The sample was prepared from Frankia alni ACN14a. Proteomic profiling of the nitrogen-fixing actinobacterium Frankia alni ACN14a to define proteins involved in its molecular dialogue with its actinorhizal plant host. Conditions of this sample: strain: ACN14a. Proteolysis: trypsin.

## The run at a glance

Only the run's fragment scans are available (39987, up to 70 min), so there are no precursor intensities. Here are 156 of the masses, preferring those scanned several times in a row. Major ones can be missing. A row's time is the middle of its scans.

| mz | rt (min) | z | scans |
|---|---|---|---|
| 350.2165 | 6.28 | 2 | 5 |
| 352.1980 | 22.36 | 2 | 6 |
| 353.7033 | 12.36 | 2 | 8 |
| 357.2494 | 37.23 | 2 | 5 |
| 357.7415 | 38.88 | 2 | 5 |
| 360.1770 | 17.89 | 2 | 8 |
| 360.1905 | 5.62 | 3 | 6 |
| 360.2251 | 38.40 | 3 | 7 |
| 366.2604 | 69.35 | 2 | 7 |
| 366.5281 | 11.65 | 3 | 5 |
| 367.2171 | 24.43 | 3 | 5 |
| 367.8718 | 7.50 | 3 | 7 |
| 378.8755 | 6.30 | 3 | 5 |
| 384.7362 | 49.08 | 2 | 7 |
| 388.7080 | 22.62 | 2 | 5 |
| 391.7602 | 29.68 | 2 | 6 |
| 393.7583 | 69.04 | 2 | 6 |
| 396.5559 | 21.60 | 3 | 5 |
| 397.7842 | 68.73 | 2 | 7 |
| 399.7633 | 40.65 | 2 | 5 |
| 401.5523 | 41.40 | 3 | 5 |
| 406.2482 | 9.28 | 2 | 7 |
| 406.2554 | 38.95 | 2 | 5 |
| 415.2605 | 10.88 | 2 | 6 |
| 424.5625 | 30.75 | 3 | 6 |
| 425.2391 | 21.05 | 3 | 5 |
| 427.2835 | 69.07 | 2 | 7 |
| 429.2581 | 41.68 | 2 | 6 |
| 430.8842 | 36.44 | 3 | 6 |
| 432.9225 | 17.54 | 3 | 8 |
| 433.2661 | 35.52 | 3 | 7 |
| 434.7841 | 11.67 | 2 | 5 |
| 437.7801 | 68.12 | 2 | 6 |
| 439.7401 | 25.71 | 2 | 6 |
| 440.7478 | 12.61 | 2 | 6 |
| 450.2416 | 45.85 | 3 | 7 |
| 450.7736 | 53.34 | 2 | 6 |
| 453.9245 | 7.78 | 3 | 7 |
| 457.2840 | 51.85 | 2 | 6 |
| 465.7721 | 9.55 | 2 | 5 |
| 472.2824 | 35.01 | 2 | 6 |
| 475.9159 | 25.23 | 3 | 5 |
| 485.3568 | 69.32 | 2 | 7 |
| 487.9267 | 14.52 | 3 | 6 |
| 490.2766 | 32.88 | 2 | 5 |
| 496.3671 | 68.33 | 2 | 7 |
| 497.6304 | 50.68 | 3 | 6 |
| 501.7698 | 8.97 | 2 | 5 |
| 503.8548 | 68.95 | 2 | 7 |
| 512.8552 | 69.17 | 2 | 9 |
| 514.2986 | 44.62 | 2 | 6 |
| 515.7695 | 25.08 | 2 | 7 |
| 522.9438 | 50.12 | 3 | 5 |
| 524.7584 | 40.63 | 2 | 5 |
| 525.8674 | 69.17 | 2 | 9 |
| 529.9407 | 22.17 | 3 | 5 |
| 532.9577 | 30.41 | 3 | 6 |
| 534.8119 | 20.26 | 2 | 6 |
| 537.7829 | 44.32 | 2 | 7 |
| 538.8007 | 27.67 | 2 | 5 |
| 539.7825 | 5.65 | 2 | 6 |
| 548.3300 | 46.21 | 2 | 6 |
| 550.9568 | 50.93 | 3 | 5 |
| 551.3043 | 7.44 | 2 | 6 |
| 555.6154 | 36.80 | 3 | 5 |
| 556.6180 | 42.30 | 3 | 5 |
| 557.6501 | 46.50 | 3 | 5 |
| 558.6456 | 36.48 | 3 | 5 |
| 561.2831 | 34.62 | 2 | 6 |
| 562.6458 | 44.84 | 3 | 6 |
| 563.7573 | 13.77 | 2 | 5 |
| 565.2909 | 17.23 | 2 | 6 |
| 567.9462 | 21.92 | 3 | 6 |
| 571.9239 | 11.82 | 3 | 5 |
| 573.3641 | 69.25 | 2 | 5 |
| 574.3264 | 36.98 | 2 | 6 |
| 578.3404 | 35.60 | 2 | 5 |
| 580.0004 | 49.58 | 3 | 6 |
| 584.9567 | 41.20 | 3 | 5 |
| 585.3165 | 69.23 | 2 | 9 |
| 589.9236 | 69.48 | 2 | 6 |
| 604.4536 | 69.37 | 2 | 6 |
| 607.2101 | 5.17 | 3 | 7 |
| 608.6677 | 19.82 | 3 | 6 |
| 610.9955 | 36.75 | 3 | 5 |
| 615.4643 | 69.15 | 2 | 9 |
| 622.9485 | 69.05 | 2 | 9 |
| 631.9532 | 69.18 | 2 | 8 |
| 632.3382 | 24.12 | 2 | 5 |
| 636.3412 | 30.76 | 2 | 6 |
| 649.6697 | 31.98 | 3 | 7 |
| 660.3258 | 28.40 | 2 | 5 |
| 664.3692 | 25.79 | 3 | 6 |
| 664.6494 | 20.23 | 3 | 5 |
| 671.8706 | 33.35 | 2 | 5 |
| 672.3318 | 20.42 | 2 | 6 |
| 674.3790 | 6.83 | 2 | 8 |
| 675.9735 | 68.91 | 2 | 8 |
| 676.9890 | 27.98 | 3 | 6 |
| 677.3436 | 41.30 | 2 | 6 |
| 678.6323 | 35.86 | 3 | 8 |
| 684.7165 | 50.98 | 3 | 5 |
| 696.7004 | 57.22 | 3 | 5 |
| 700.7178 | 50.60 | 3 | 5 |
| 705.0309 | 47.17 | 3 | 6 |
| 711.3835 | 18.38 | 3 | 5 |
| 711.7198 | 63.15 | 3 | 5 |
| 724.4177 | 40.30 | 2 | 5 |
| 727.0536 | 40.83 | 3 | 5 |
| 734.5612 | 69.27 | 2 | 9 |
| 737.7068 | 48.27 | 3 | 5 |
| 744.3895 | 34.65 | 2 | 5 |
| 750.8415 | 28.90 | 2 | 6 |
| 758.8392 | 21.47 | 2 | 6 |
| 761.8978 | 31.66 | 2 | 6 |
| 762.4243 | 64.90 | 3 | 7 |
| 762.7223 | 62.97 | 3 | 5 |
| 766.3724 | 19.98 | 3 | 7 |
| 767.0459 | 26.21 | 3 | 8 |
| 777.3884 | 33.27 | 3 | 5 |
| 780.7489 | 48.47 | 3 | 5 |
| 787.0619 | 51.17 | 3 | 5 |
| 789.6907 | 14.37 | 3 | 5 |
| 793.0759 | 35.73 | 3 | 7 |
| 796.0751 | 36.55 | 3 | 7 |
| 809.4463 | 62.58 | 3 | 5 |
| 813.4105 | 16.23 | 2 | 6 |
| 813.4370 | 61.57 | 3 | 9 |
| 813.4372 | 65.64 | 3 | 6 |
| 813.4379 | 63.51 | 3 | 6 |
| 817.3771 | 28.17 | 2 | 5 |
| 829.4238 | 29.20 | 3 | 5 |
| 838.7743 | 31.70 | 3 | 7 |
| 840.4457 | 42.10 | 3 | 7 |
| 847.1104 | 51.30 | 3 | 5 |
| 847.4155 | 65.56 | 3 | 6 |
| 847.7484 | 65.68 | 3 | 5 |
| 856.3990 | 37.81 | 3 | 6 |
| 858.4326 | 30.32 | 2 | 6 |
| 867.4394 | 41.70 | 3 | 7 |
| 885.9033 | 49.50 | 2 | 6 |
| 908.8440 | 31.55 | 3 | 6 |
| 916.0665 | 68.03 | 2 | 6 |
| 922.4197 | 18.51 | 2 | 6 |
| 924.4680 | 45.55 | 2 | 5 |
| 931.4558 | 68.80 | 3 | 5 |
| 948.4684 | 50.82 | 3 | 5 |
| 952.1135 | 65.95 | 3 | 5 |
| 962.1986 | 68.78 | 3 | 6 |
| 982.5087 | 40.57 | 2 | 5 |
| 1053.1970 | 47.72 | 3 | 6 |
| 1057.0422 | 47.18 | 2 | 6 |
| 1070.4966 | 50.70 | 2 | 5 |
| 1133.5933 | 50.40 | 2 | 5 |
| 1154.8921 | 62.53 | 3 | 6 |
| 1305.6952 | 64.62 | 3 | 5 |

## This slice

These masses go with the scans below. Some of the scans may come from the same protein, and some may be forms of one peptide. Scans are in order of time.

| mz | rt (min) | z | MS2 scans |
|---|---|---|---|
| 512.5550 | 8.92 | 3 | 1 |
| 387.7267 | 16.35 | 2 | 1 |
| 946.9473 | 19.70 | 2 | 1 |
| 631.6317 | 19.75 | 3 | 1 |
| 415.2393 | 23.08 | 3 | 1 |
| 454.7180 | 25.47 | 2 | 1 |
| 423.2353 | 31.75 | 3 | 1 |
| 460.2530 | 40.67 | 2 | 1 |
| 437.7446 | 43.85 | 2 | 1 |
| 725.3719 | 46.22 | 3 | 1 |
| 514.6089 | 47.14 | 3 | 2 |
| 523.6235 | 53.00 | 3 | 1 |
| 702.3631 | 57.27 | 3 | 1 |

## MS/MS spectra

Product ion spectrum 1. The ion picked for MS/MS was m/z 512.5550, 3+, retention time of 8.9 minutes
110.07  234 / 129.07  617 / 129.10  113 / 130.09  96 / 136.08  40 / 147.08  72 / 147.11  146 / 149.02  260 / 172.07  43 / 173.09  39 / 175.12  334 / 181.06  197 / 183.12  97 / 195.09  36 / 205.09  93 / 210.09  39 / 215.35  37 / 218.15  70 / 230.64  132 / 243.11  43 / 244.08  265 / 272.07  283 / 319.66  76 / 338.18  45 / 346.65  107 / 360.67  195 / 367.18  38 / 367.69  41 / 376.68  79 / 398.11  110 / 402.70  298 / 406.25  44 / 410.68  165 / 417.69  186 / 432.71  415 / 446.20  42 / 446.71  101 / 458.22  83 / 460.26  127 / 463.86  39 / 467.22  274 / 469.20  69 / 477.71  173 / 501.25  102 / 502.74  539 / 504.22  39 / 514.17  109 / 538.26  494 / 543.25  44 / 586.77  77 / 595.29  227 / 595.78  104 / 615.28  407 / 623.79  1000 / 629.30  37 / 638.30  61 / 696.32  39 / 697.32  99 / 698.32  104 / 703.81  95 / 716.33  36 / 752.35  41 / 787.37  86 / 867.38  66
Interpreted peaks:
175.12 y1
460.26 y3
230.64 y3(2+)
367.18 y6(2+)
402.70 y7(2+)
467.22 y8(2+)
502.74 y9(2+)
538.26 y10(2+)
595.29 y11(2+)
623.79 y12(2+)
703.81 y13(2+)
629.30 y5-NH3
716.33 y6-NH3
787.37 y7-NH3
458.22 y8-H2O(2+)
586.77 y11-NH3(2+)
615.28 y12-NH3(2+)
272.07 b2-H2O
514.17 b5-H2O
172.07 GN internal
243.11 GNA internal
Possible identities:
1) EC(+57.02)GNAAEASADRER (prob. 99%)

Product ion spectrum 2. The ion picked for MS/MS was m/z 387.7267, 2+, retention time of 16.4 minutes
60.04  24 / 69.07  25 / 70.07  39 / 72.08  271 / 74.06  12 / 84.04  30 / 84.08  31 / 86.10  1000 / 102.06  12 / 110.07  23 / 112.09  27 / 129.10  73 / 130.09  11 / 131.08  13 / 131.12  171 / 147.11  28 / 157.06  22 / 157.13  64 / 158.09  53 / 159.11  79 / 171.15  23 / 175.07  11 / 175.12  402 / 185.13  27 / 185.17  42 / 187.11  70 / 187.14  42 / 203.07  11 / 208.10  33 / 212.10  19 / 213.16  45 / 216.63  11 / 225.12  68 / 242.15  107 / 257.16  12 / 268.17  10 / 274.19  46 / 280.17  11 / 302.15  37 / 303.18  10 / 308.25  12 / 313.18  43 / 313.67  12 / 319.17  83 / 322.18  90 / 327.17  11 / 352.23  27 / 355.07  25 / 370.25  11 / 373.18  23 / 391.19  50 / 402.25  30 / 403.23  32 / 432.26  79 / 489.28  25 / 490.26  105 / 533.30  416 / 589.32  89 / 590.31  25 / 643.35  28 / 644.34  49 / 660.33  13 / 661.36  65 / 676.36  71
Interpreted peaks:
175.12 y1
319.17 y3
432.26 y4
216.63 y4(2+)
533.30 y5
661.36 y6
242.15 b2
158.09 y1-NH3
302.15 y3-NH3
643.35 y6-H2O
644.34 y6-NH3
322.18 y6-H2O(2+)
225.12 b2-NH3
60.04 immonium S
74.06 immonium T
84.04 immonium Q-NH3
86.10 immonium L/I
112.09 immonium R-NH3
Possible identities:
1) IQTIGSR (prob. 99%)

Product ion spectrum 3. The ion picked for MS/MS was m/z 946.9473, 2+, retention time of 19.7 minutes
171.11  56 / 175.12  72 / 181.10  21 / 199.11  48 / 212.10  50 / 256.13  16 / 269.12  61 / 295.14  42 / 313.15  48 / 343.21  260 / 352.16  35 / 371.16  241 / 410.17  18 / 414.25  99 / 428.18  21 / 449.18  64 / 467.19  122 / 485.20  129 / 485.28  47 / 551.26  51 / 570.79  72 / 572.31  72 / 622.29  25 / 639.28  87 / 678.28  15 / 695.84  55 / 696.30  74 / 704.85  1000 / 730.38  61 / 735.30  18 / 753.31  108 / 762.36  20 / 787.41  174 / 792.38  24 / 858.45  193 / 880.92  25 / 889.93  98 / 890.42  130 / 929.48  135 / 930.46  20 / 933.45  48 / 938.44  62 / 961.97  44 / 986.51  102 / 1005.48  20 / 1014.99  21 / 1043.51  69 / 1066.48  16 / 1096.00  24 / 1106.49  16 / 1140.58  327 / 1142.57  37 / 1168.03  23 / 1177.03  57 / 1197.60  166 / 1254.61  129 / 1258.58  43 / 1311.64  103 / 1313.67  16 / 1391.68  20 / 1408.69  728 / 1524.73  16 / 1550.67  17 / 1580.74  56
Interpreted peaks:
175.12 y1
343.21 y3
414.25 y4
485.28 y5
572.31 y6
730.38 y8
787.41 y9
858.45 y10
929.48 y11
986.51 y12
1043.51 y13
1140.58 y14
570.79 y14(2+)
1197.60 y15
1254.61 y16
1311.64 y17
1408.69 y18
704.85 y18(2+)
762.36 y19(2+)
1580.74 y20
889.93 y22(2+)
212.10 b3
313.15 b4
485.20 b6
639.28 b8
696.30 b9
753.31 b10
1106.49 b15
1550.67 b21
1391.68 y18-NH3
695.84 y18-H2O(2+)
880.92 y22-H2O(2+)
295.14 b4-H2O
352.16 b5-H2O
467.19 b6-H2O
678.28 b9-H2O
735.30 b10-H2O
938.44 precursor-NH3(2+)
171.11 PT-CO internal
181.10 PT-H2O internal
199.11 PT internal
256.13 GPT internal
269.12 PGGG internal
371.16 PTGD internal
Possible identities:
1) GGPTGDPGGGPGGAAGGTSAAPAR (prob. 99%)

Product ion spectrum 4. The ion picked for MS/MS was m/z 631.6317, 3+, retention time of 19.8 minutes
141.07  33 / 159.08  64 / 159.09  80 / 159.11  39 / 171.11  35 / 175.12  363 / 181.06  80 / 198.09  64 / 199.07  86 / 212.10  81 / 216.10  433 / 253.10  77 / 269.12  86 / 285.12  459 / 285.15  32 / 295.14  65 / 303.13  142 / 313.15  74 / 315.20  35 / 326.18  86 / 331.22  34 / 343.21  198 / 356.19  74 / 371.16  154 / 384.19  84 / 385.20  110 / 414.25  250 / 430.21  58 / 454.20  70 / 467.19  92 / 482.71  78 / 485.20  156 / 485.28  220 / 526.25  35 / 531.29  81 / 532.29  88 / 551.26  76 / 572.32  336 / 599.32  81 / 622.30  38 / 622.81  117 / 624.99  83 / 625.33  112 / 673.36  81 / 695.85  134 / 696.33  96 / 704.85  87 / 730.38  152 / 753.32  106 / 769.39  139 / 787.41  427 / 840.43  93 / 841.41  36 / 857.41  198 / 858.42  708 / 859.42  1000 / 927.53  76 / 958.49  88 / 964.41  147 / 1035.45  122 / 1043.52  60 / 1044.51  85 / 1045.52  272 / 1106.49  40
The same neutral mass as scan 3, at another charge and at about the same time. The peaks in common include that scan's y3, y4, y5, y6, y8, y9, y13 and y18(2+).
Interpreted peaks:
175.12 y1
343.21 y3
414.25 y4
485.28 y5
572.32 y6
673.36 y7
730.38 y8
787.41 y9
1043.52 y13
704.85 y18(2+)
212.10 b3
313.15 b4
485.20 b6
753.32 b10
964.41 b13
1035.45 b14
1106.49 b15
326.18 y3-NH3
769.39 y9-H2O
840.43 y10-H2O
695.85 y18-H2O(2+)
696.33 y18-NH3(2+)
295.14 b4-H2O
467.19 b6-H2O
285.15 a4
141.07 TG-H2O internal
159.08 TG internal
198.09 GGT-H2O internal
216.10 GGT internal
269.12 PGGG internal
303.13 GGTS internal
371.16 PTGD internal
Possible identities:
1) GGPTGDPGGGPGGAAGGTSAAPAR (prob. 99%)

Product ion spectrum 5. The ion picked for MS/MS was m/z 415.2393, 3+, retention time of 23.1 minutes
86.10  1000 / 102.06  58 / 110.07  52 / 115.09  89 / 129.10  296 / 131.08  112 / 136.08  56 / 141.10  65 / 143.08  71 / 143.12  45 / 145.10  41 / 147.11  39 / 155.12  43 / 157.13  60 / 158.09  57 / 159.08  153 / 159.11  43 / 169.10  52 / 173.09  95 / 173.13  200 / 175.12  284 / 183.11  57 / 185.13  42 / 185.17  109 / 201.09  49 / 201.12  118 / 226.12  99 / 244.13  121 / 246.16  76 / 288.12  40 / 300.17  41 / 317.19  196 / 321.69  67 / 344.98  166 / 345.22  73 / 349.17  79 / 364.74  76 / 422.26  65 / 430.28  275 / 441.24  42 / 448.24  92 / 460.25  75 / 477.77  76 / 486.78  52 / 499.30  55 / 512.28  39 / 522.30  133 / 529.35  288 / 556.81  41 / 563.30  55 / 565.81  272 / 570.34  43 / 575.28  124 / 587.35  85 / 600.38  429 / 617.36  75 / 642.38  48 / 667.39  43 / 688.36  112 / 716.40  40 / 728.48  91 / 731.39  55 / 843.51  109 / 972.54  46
Interpreted peaks:
175.12 y1
246.16 y2
317.19 y3
430.28 y4
529.35 y5
600.38 y6
728.48 y7
364.74 y7(2+)
843.51 y8
422.26 y8(2+)
972.54 y9
486.78 y9(2+)
522.30 y10(2+)
565.81 y11(2+)
201.12 b2
158.09 y1-NH3
300.17 y3-NH3
477.77 y9-H2O(2+)
556.81 y11-H2O(2+)
183.11 b2-H2O
173.13 a2
131.08 SA-CO internal
157.13 IA-CO internal
159.08 SA internal
173.09 AE-CO internal
185.13 IA internal
201.09 AE internal
244.13 DK internal
288.12 SAE internal
86.10 immonium L/I
102.06 immonium E
Possible identities:
1) LSAEDKAVIAAR (prob. 99%)
Likely interfering peptide: AALDDAVR, 2+, precursor 415.72. Ions: b2 143.08, y3 345.22, y4 460.25, y5 575.28, y6 688.36

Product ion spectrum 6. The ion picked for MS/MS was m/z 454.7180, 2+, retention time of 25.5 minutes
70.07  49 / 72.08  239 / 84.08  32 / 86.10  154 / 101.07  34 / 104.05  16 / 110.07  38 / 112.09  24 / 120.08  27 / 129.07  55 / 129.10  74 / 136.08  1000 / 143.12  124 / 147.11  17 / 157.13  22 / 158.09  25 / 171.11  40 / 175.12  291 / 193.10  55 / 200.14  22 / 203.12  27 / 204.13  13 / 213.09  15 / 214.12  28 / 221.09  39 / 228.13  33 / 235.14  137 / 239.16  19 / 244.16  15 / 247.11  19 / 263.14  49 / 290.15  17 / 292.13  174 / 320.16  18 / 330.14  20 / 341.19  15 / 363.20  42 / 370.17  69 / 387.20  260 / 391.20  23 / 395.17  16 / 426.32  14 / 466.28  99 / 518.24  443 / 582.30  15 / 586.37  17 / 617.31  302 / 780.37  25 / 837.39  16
Interpreted peaks:
175.12 y1
290.15 y2
387.20 y3
518.24 y4
617.31 y5
780.37 y6
837.39 y7
129.07 b2
292.13 b3
391.20 b4
158.09 y1-NH3
370.17 y3-NH3
101.07 a2
363.20 a4
193.10 GY-CO internal
213.09 PD internal
221.09 GY internal
235.14 YV-CO internal
263.14 YV internal
320.16 GYV internal
70.07 immonium P
72.08 immonium V
104.05 immonium M
112.09 immonium R-NH3
136.08 immonium Y
Possible identities:
1) AGYVMPDR (prob. 99%)

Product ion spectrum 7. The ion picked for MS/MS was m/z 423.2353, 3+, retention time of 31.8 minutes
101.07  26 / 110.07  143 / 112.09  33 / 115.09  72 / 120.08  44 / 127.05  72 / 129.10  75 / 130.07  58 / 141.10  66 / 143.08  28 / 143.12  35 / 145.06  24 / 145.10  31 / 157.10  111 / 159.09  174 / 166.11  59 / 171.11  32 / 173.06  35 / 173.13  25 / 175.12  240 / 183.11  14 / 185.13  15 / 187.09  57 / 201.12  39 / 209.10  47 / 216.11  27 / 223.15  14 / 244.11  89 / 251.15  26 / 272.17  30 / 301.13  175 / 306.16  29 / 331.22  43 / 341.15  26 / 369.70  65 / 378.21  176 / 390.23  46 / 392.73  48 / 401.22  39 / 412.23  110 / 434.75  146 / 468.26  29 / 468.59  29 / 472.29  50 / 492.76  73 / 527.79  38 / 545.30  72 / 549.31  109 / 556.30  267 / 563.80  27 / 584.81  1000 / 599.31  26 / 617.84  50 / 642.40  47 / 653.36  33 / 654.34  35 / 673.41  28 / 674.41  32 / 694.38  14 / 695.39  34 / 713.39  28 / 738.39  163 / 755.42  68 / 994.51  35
Interpreted peaks:
175.12 y1
401.22 y3
755.42 y6
378.21 y6(2+)
434.75 y7(2+)
527.79 y8(2+)
556.30 y9(2+)
584.81 y10(2+)
157.10 b2
738.39 y6-NH3
369.70 y6-NH3(2+)
129.10 a2
216.11 GW-CO internal
244.11 GW internal
301.13 GGW internal
112.09 immonium R-NH3
159.09 immonium W
Possible identities:
1) VGGWLPTRPER (prob. 99%)

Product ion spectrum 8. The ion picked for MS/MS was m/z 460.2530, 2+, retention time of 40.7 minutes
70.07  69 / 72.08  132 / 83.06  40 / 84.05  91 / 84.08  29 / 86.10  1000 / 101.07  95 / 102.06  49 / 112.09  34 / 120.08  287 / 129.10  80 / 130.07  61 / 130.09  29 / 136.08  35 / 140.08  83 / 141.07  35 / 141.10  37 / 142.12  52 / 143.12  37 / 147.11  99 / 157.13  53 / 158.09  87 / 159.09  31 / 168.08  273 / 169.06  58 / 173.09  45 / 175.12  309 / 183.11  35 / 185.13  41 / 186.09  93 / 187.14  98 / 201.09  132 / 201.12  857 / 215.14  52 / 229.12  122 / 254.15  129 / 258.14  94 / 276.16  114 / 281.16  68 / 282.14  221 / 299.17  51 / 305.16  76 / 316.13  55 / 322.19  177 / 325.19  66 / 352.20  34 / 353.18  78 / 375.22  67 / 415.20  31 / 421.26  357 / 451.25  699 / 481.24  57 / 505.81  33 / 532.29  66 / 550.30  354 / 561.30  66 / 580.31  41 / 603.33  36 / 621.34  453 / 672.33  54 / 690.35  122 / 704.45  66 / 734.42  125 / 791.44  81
Interpreted peaks:
175.12 y1
322.19 y2
421.26 y3
550.30 y4
621.34 y5
734.42 y6
791.44 y7
186.09 b2
299.17 b3
305.16 y2-NH3
532.29 y4-H2O
603.33 y5-H2O
168.08 b2-H2O
169.06 b2-NH3
281.16 b3-H2O
282.14 b3-NH3
352.20 b4-H2O
353.18 b4-NH3
481.24 b5-H2O
580.31 b6-H2O
101.07 a1
158.09 a2
451.25 precursor-H2O(2+)
157.13 LA-CO internal
185.13 LA internal
201.12 EV-CO internal
229.12 EV internal
72.08 immonium V
84.05 immonium E-H2O
86.10 immonium L/I
102.06 immonium E
112.09 immonium R-NH3
120.08 immonium F
Possible identities:
1) QGLAEVFR (prob. 99%)

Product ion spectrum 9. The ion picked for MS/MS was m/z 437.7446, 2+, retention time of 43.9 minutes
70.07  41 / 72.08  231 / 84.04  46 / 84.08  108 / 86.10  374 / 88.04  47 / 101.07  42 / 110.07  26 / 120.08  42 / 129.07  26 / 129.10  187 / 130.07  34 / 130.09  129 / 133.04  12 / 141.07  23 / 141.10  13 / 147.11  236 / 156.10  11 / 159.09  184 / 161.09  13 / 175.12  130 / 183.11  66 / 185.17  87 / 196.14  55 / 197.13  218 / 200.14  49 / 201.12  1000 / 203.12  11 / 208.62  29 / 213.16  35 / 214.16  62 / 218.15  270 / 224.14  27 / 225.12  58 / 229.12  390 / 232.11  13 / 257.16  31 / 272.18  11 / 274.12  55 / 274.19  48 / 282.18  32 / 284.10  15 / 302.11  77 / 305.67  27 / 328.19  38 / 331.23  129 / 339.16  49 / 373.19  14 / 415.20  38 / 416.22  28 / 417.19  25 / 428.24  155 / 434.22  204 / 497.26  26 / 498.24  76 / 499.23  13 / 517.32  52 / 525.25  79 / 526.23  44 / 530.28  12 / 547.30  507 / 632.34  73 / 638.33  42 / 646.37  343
Interpreted peaks:
175.12 y1
274.19 y2
434.22 y3
547.30 y4
646.37 y5
229.12 b2
328.19 b3
257.16 y2-NH3
417.19 y3-NH3
530.28 y4-NH3
88.04 a1
201.12 a2
185.17 LV-CO internal
213.16 LV internal
274.12 LC(+57.02) internal
373.19 VLC(+57.02) internal
72.08 immonium V
86.10 immonium L/I
133.04 immonium C(cam)
Possible identities:
1) DLVLC(+57.02)VR (prob. 99%)

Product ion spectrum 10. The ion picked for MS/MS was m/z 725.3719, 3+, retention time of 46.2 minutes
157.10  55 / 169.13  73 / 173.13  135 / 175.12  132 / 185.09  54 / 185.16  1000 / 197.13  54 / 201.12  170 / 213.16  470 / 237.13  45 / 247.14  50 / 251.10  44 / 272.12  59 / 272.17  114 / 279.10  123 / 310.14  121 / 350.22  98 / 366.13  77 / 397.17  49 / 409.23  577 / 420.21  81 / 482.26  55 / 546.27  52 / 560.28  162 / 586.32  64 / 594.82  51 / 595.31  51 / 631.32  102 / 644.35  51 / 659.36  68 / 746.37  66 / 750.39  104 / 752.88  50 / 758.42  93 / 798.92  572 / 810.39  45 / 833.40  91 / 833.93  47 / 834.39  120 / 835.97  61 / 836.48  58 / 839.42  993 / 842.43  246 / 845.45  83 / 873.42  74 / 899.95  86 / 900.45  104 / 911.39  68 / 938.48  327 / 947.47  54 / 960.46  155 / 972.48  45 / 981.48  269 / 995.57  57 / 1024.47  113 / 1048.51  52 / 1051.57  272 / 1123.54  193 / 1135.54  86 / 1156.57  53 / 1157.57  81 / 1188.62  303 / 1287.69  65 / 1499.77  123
Interpreted peaks:
175.12 y1
272.17 y2
409.23 y3
839.42 y7
420.21 y7(2+)
938.48 y8
1051.57 y9
1188.62 y10
594.82 y10(2+)
1287.69 y11
644.35 y11(2+)
1499.77 y13
750.39 y13(2+)
798.92 y14(2+)
842.43 y15(2+)
899.95 y16(2+)
981.48 y17(2+)
213.16 b2
1123.54 b10
972.48 y17-H2O(2+)
185.16 a2
157.10 SP-CO internal
169.13 VP-CO internal
185.09 SP internal
197.13 VP internal
237.13 VH internal
251.10 YD-CO internal
279.10 YD internal
310.14 PPD internal
350.22 VHL internal
366.13 YDS internal
546.27 PPDVH internal
900.45 y16(2+) 13C
Possible identities:
1) IVYDSPPDVHLVPAFDHPR (prob. 99%)
Likely interfering peptide: AAEVGVGFVDAPVSGGQAGAEAGR, 3+, precursor 724.70. Ions: b3 272.12, y6 560.28, y7 631.32, y10 873.42, y13 1156.57

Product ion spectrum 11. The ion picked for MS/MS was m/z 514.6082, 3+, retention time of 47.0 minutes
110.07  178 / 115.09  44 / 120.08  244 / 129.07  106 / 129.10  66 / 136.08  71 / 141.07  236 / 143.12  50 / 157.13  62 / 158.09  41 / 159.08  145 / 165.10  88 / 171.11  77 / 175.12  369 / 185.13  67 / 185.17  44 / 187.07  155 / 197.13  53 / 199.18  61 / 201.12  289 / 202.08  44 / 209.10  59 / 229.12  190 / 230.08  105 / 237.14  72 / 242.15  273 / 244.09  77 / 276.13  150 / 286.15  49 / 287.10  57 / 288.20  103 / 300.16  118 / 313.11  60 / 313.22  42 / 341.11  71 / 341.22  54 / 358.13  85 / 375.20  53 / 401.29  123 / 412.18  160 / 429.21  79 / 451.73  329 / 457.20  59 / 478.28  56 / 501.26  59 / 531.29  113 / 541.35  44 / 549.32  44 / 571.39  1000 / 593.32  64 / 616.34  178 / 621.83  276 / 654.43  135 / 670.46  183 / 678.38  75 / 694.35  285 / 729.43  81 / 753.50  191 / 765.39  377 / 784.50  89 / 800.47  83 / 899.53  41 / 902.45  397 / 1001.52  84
Interpreted peaks:
175.12 y1
375.20 y3
531.29 y5
694.35 y6
765.39 y7
902.45 y8
451.73 y8(2+)
1001.52 y9
501.26 y9(2+)
593.32 y11(2+)
621.83 y12(2+)
678.38 y13(2+)
187.07 b2
300.16 b3
158.09 y1-NH3
286.15 y2-H2O
159.08 a2
242.15 IGA internal
341.22 GALV internal
110.07 immonium H
136.08 immonium Y
Possible identities:
1) ADIGALVHAYGVAER (prob. 99%)
Likely interfering peptide: AGDNVGLLLR, 2+, precursor 514.30. Ions: b2 129.07, b3 244.09, y2 288.20, y3 401.29, b5 457.20, y5 571.39, y6 670.46, y7 784.50, y8 899.53

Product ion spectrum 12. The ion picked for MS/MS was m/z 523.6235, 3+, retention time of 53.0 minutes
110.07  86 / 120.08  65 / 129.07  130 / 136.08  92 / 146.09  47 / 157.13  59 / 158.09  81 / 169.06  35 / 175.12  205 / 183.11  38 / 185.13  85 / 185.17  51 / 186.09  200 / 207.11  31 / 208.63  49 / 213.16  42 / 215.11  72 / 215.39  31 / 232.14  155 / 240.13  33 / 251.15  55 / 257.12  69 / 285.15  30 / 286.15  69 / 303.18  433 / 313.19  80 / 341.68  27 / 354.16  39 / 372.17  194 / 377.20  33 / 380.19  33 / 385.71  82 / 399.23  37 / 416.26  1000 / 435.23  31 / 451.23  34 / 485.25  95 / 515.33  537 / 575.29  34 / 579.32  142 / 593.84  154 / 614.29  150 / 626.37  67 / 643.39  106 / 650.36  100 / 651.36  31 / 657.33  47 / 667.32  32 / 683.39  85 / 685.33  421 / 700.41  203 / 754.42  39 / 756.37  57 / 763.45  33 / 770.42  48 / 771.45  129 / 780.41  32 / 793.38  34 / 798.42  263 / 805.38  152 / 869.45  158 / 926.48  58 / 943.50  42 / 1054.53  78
Interpreted peaks:
175.12 y1
232.14 y2
303.18 y3
416.26 y4
208.63 y4(2+)
515.33 y5
643.39 y6
700.41 y7
771.45 y8
372.17 b3
485.25 b4
614.29 b5
685.33 b6
798.42 b7
869.45 b8
435.23 b8(2+)
926.48 b9
1054.53 b10
158.09 y1-NH3
215.11 y2-NH3
286.15 y3-NH3
399.23 y4-NH3
683.39 y7-NH3
754.42 y8-NH3
354.16 b3-H2O
667.32 b6-H2O
780.41 b7-H2O
207.11 a2
657.33 a6
770.42 a7
129.07 AG internal
157.13 AL-CO internal
185.13 AL internal
185.17 VL-CO internal
186.09 GQ internal
213.16 VL internal
251.15 HI internal
257.12 AGQ internal
285.15 GQV internal
380.19 HIE internal
451.23 HIEA internal
110.07 immonium H
120.08 immonium F
Possible identities:
1) SFHIEALAGQVLAGR (prob. 99%)

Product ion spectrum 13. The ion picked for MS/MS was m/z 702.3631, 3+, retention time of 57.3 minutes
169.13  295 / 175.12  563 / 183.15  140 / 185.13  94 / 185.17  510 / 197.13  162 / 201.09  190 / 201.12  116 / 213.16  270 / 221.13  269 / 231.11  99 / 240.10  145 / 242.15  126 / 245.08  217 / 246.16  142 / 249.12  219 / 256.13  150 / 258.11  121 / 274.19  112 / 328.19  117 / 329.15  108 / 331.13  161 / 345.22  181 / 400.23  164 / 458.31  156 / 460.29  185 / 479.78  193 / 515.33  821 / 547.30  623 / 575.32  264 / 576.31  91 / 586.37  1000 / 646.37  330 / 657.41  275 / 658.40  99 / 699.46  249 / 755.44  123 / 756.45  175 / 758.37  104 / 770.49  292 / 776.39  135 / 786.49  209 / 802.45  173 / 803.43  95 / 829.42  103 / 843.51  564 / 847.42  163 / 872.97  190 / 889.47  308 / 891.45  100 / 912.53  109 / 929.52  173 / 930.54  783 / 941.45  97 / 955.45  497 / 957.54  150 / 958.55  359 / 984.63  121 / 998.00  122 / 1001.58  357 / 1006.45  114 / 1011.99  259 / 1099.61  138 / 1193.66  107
Interpreted peaks:
175.12 y1
246.16 y2
345.22 y3
458.31 y4
515.33 y5
586.37 y6
699.46 y7
786.49 y8
843.51 y9
930.54 y10
1001.58 y11
889.47 y18(2+)
213.16 b2
328.19 b3
776.39 b7
847.42 b8
912.53 y10-H2O
758.37 b7-H2O
829.42 b8-H2O
185.17 a2
185.13 LA internal
201.09 AE internal
201.12 SL internal
221.13 FT-CO internal
231.11 FT-H2O internal
240.10 EQ-H2O internal
242.15 LAG internal
245.08 DE internal
249.12 FT internal
258.11 EQ internal
329.15 AEQ internal
Possible identities:
1) IVDEFTAAEQASGSLAGLVAR (prob. 90%)

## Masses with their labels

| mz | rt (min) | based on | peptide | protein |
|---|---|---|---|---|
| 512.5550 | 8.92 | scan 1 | EC(+57.02)GNAAEASADRER | relA2 |
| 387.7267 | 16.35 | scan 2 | IQTIGSR | Nucleotidyltransferase (Q0RBB4) |
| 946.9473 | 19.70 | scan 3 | GGPTGDPGGGPGGAAGGTSAAPAR | relA2 |
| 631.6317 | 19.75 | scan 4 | GGPTGDPGGGPGGAAGGTSAAPAR | relA2 |
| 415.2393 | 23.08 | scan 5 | LSAEDKAVIAAR | Nucleotidyltransferase (Q0RBB4) |
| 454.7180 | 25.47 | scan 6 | AGYVMPDR | Nucleotidyltransferase (Q0RBB4) |
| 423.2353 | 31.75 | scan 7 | VGGWLPTRPER | Nucleotidyltransferase (Q0RBB4) |
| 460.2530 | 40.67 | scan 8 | QGLAEVFR | Nucleotidyltransferase (Q0RBB4) |
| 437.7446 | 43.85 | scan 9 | DLVLC(+57.02)VR | Nucleotidyltransferase (Q0RBB4) |
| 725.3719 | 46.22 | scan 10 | IVYDSPPDVHLVPAFDHPR | Nucleotidyltransferase (Q0RBB4) |
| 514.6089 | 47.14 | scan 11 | ADIGALVHAYGVAER | relA2 |
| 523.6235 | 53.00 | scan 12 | SFHIEALAGQVLAGR | Nucleotidyltransferase (Q0RBB4) |
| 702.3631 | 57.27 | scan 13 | IVDEFTAAEQASGSLAGLVAR | relA2 |

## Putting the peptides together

- Scans 1, 3, 4, 11 and 13: 4 peptides of GTP pyrophosphokinase ( ATP:GTP 3'-pyrophosphotransferase ppGpp synthetase I (P)ppGpp synthetase) (relA2, Q0RNT9). These scans cover residues 80-94, 261-281, 566-589 and 643-656 of its 762 residues.
- Scans 2, 5, 6, 7, 8, 9, 10 and 12: 8 peptides of Nucleotidyltransferase (FRAAL6649, Q0RBB4). These scans cover residues 86-97, 160-166, 174-180, 186-223, 255-269 and 275-282 of its 355 residues.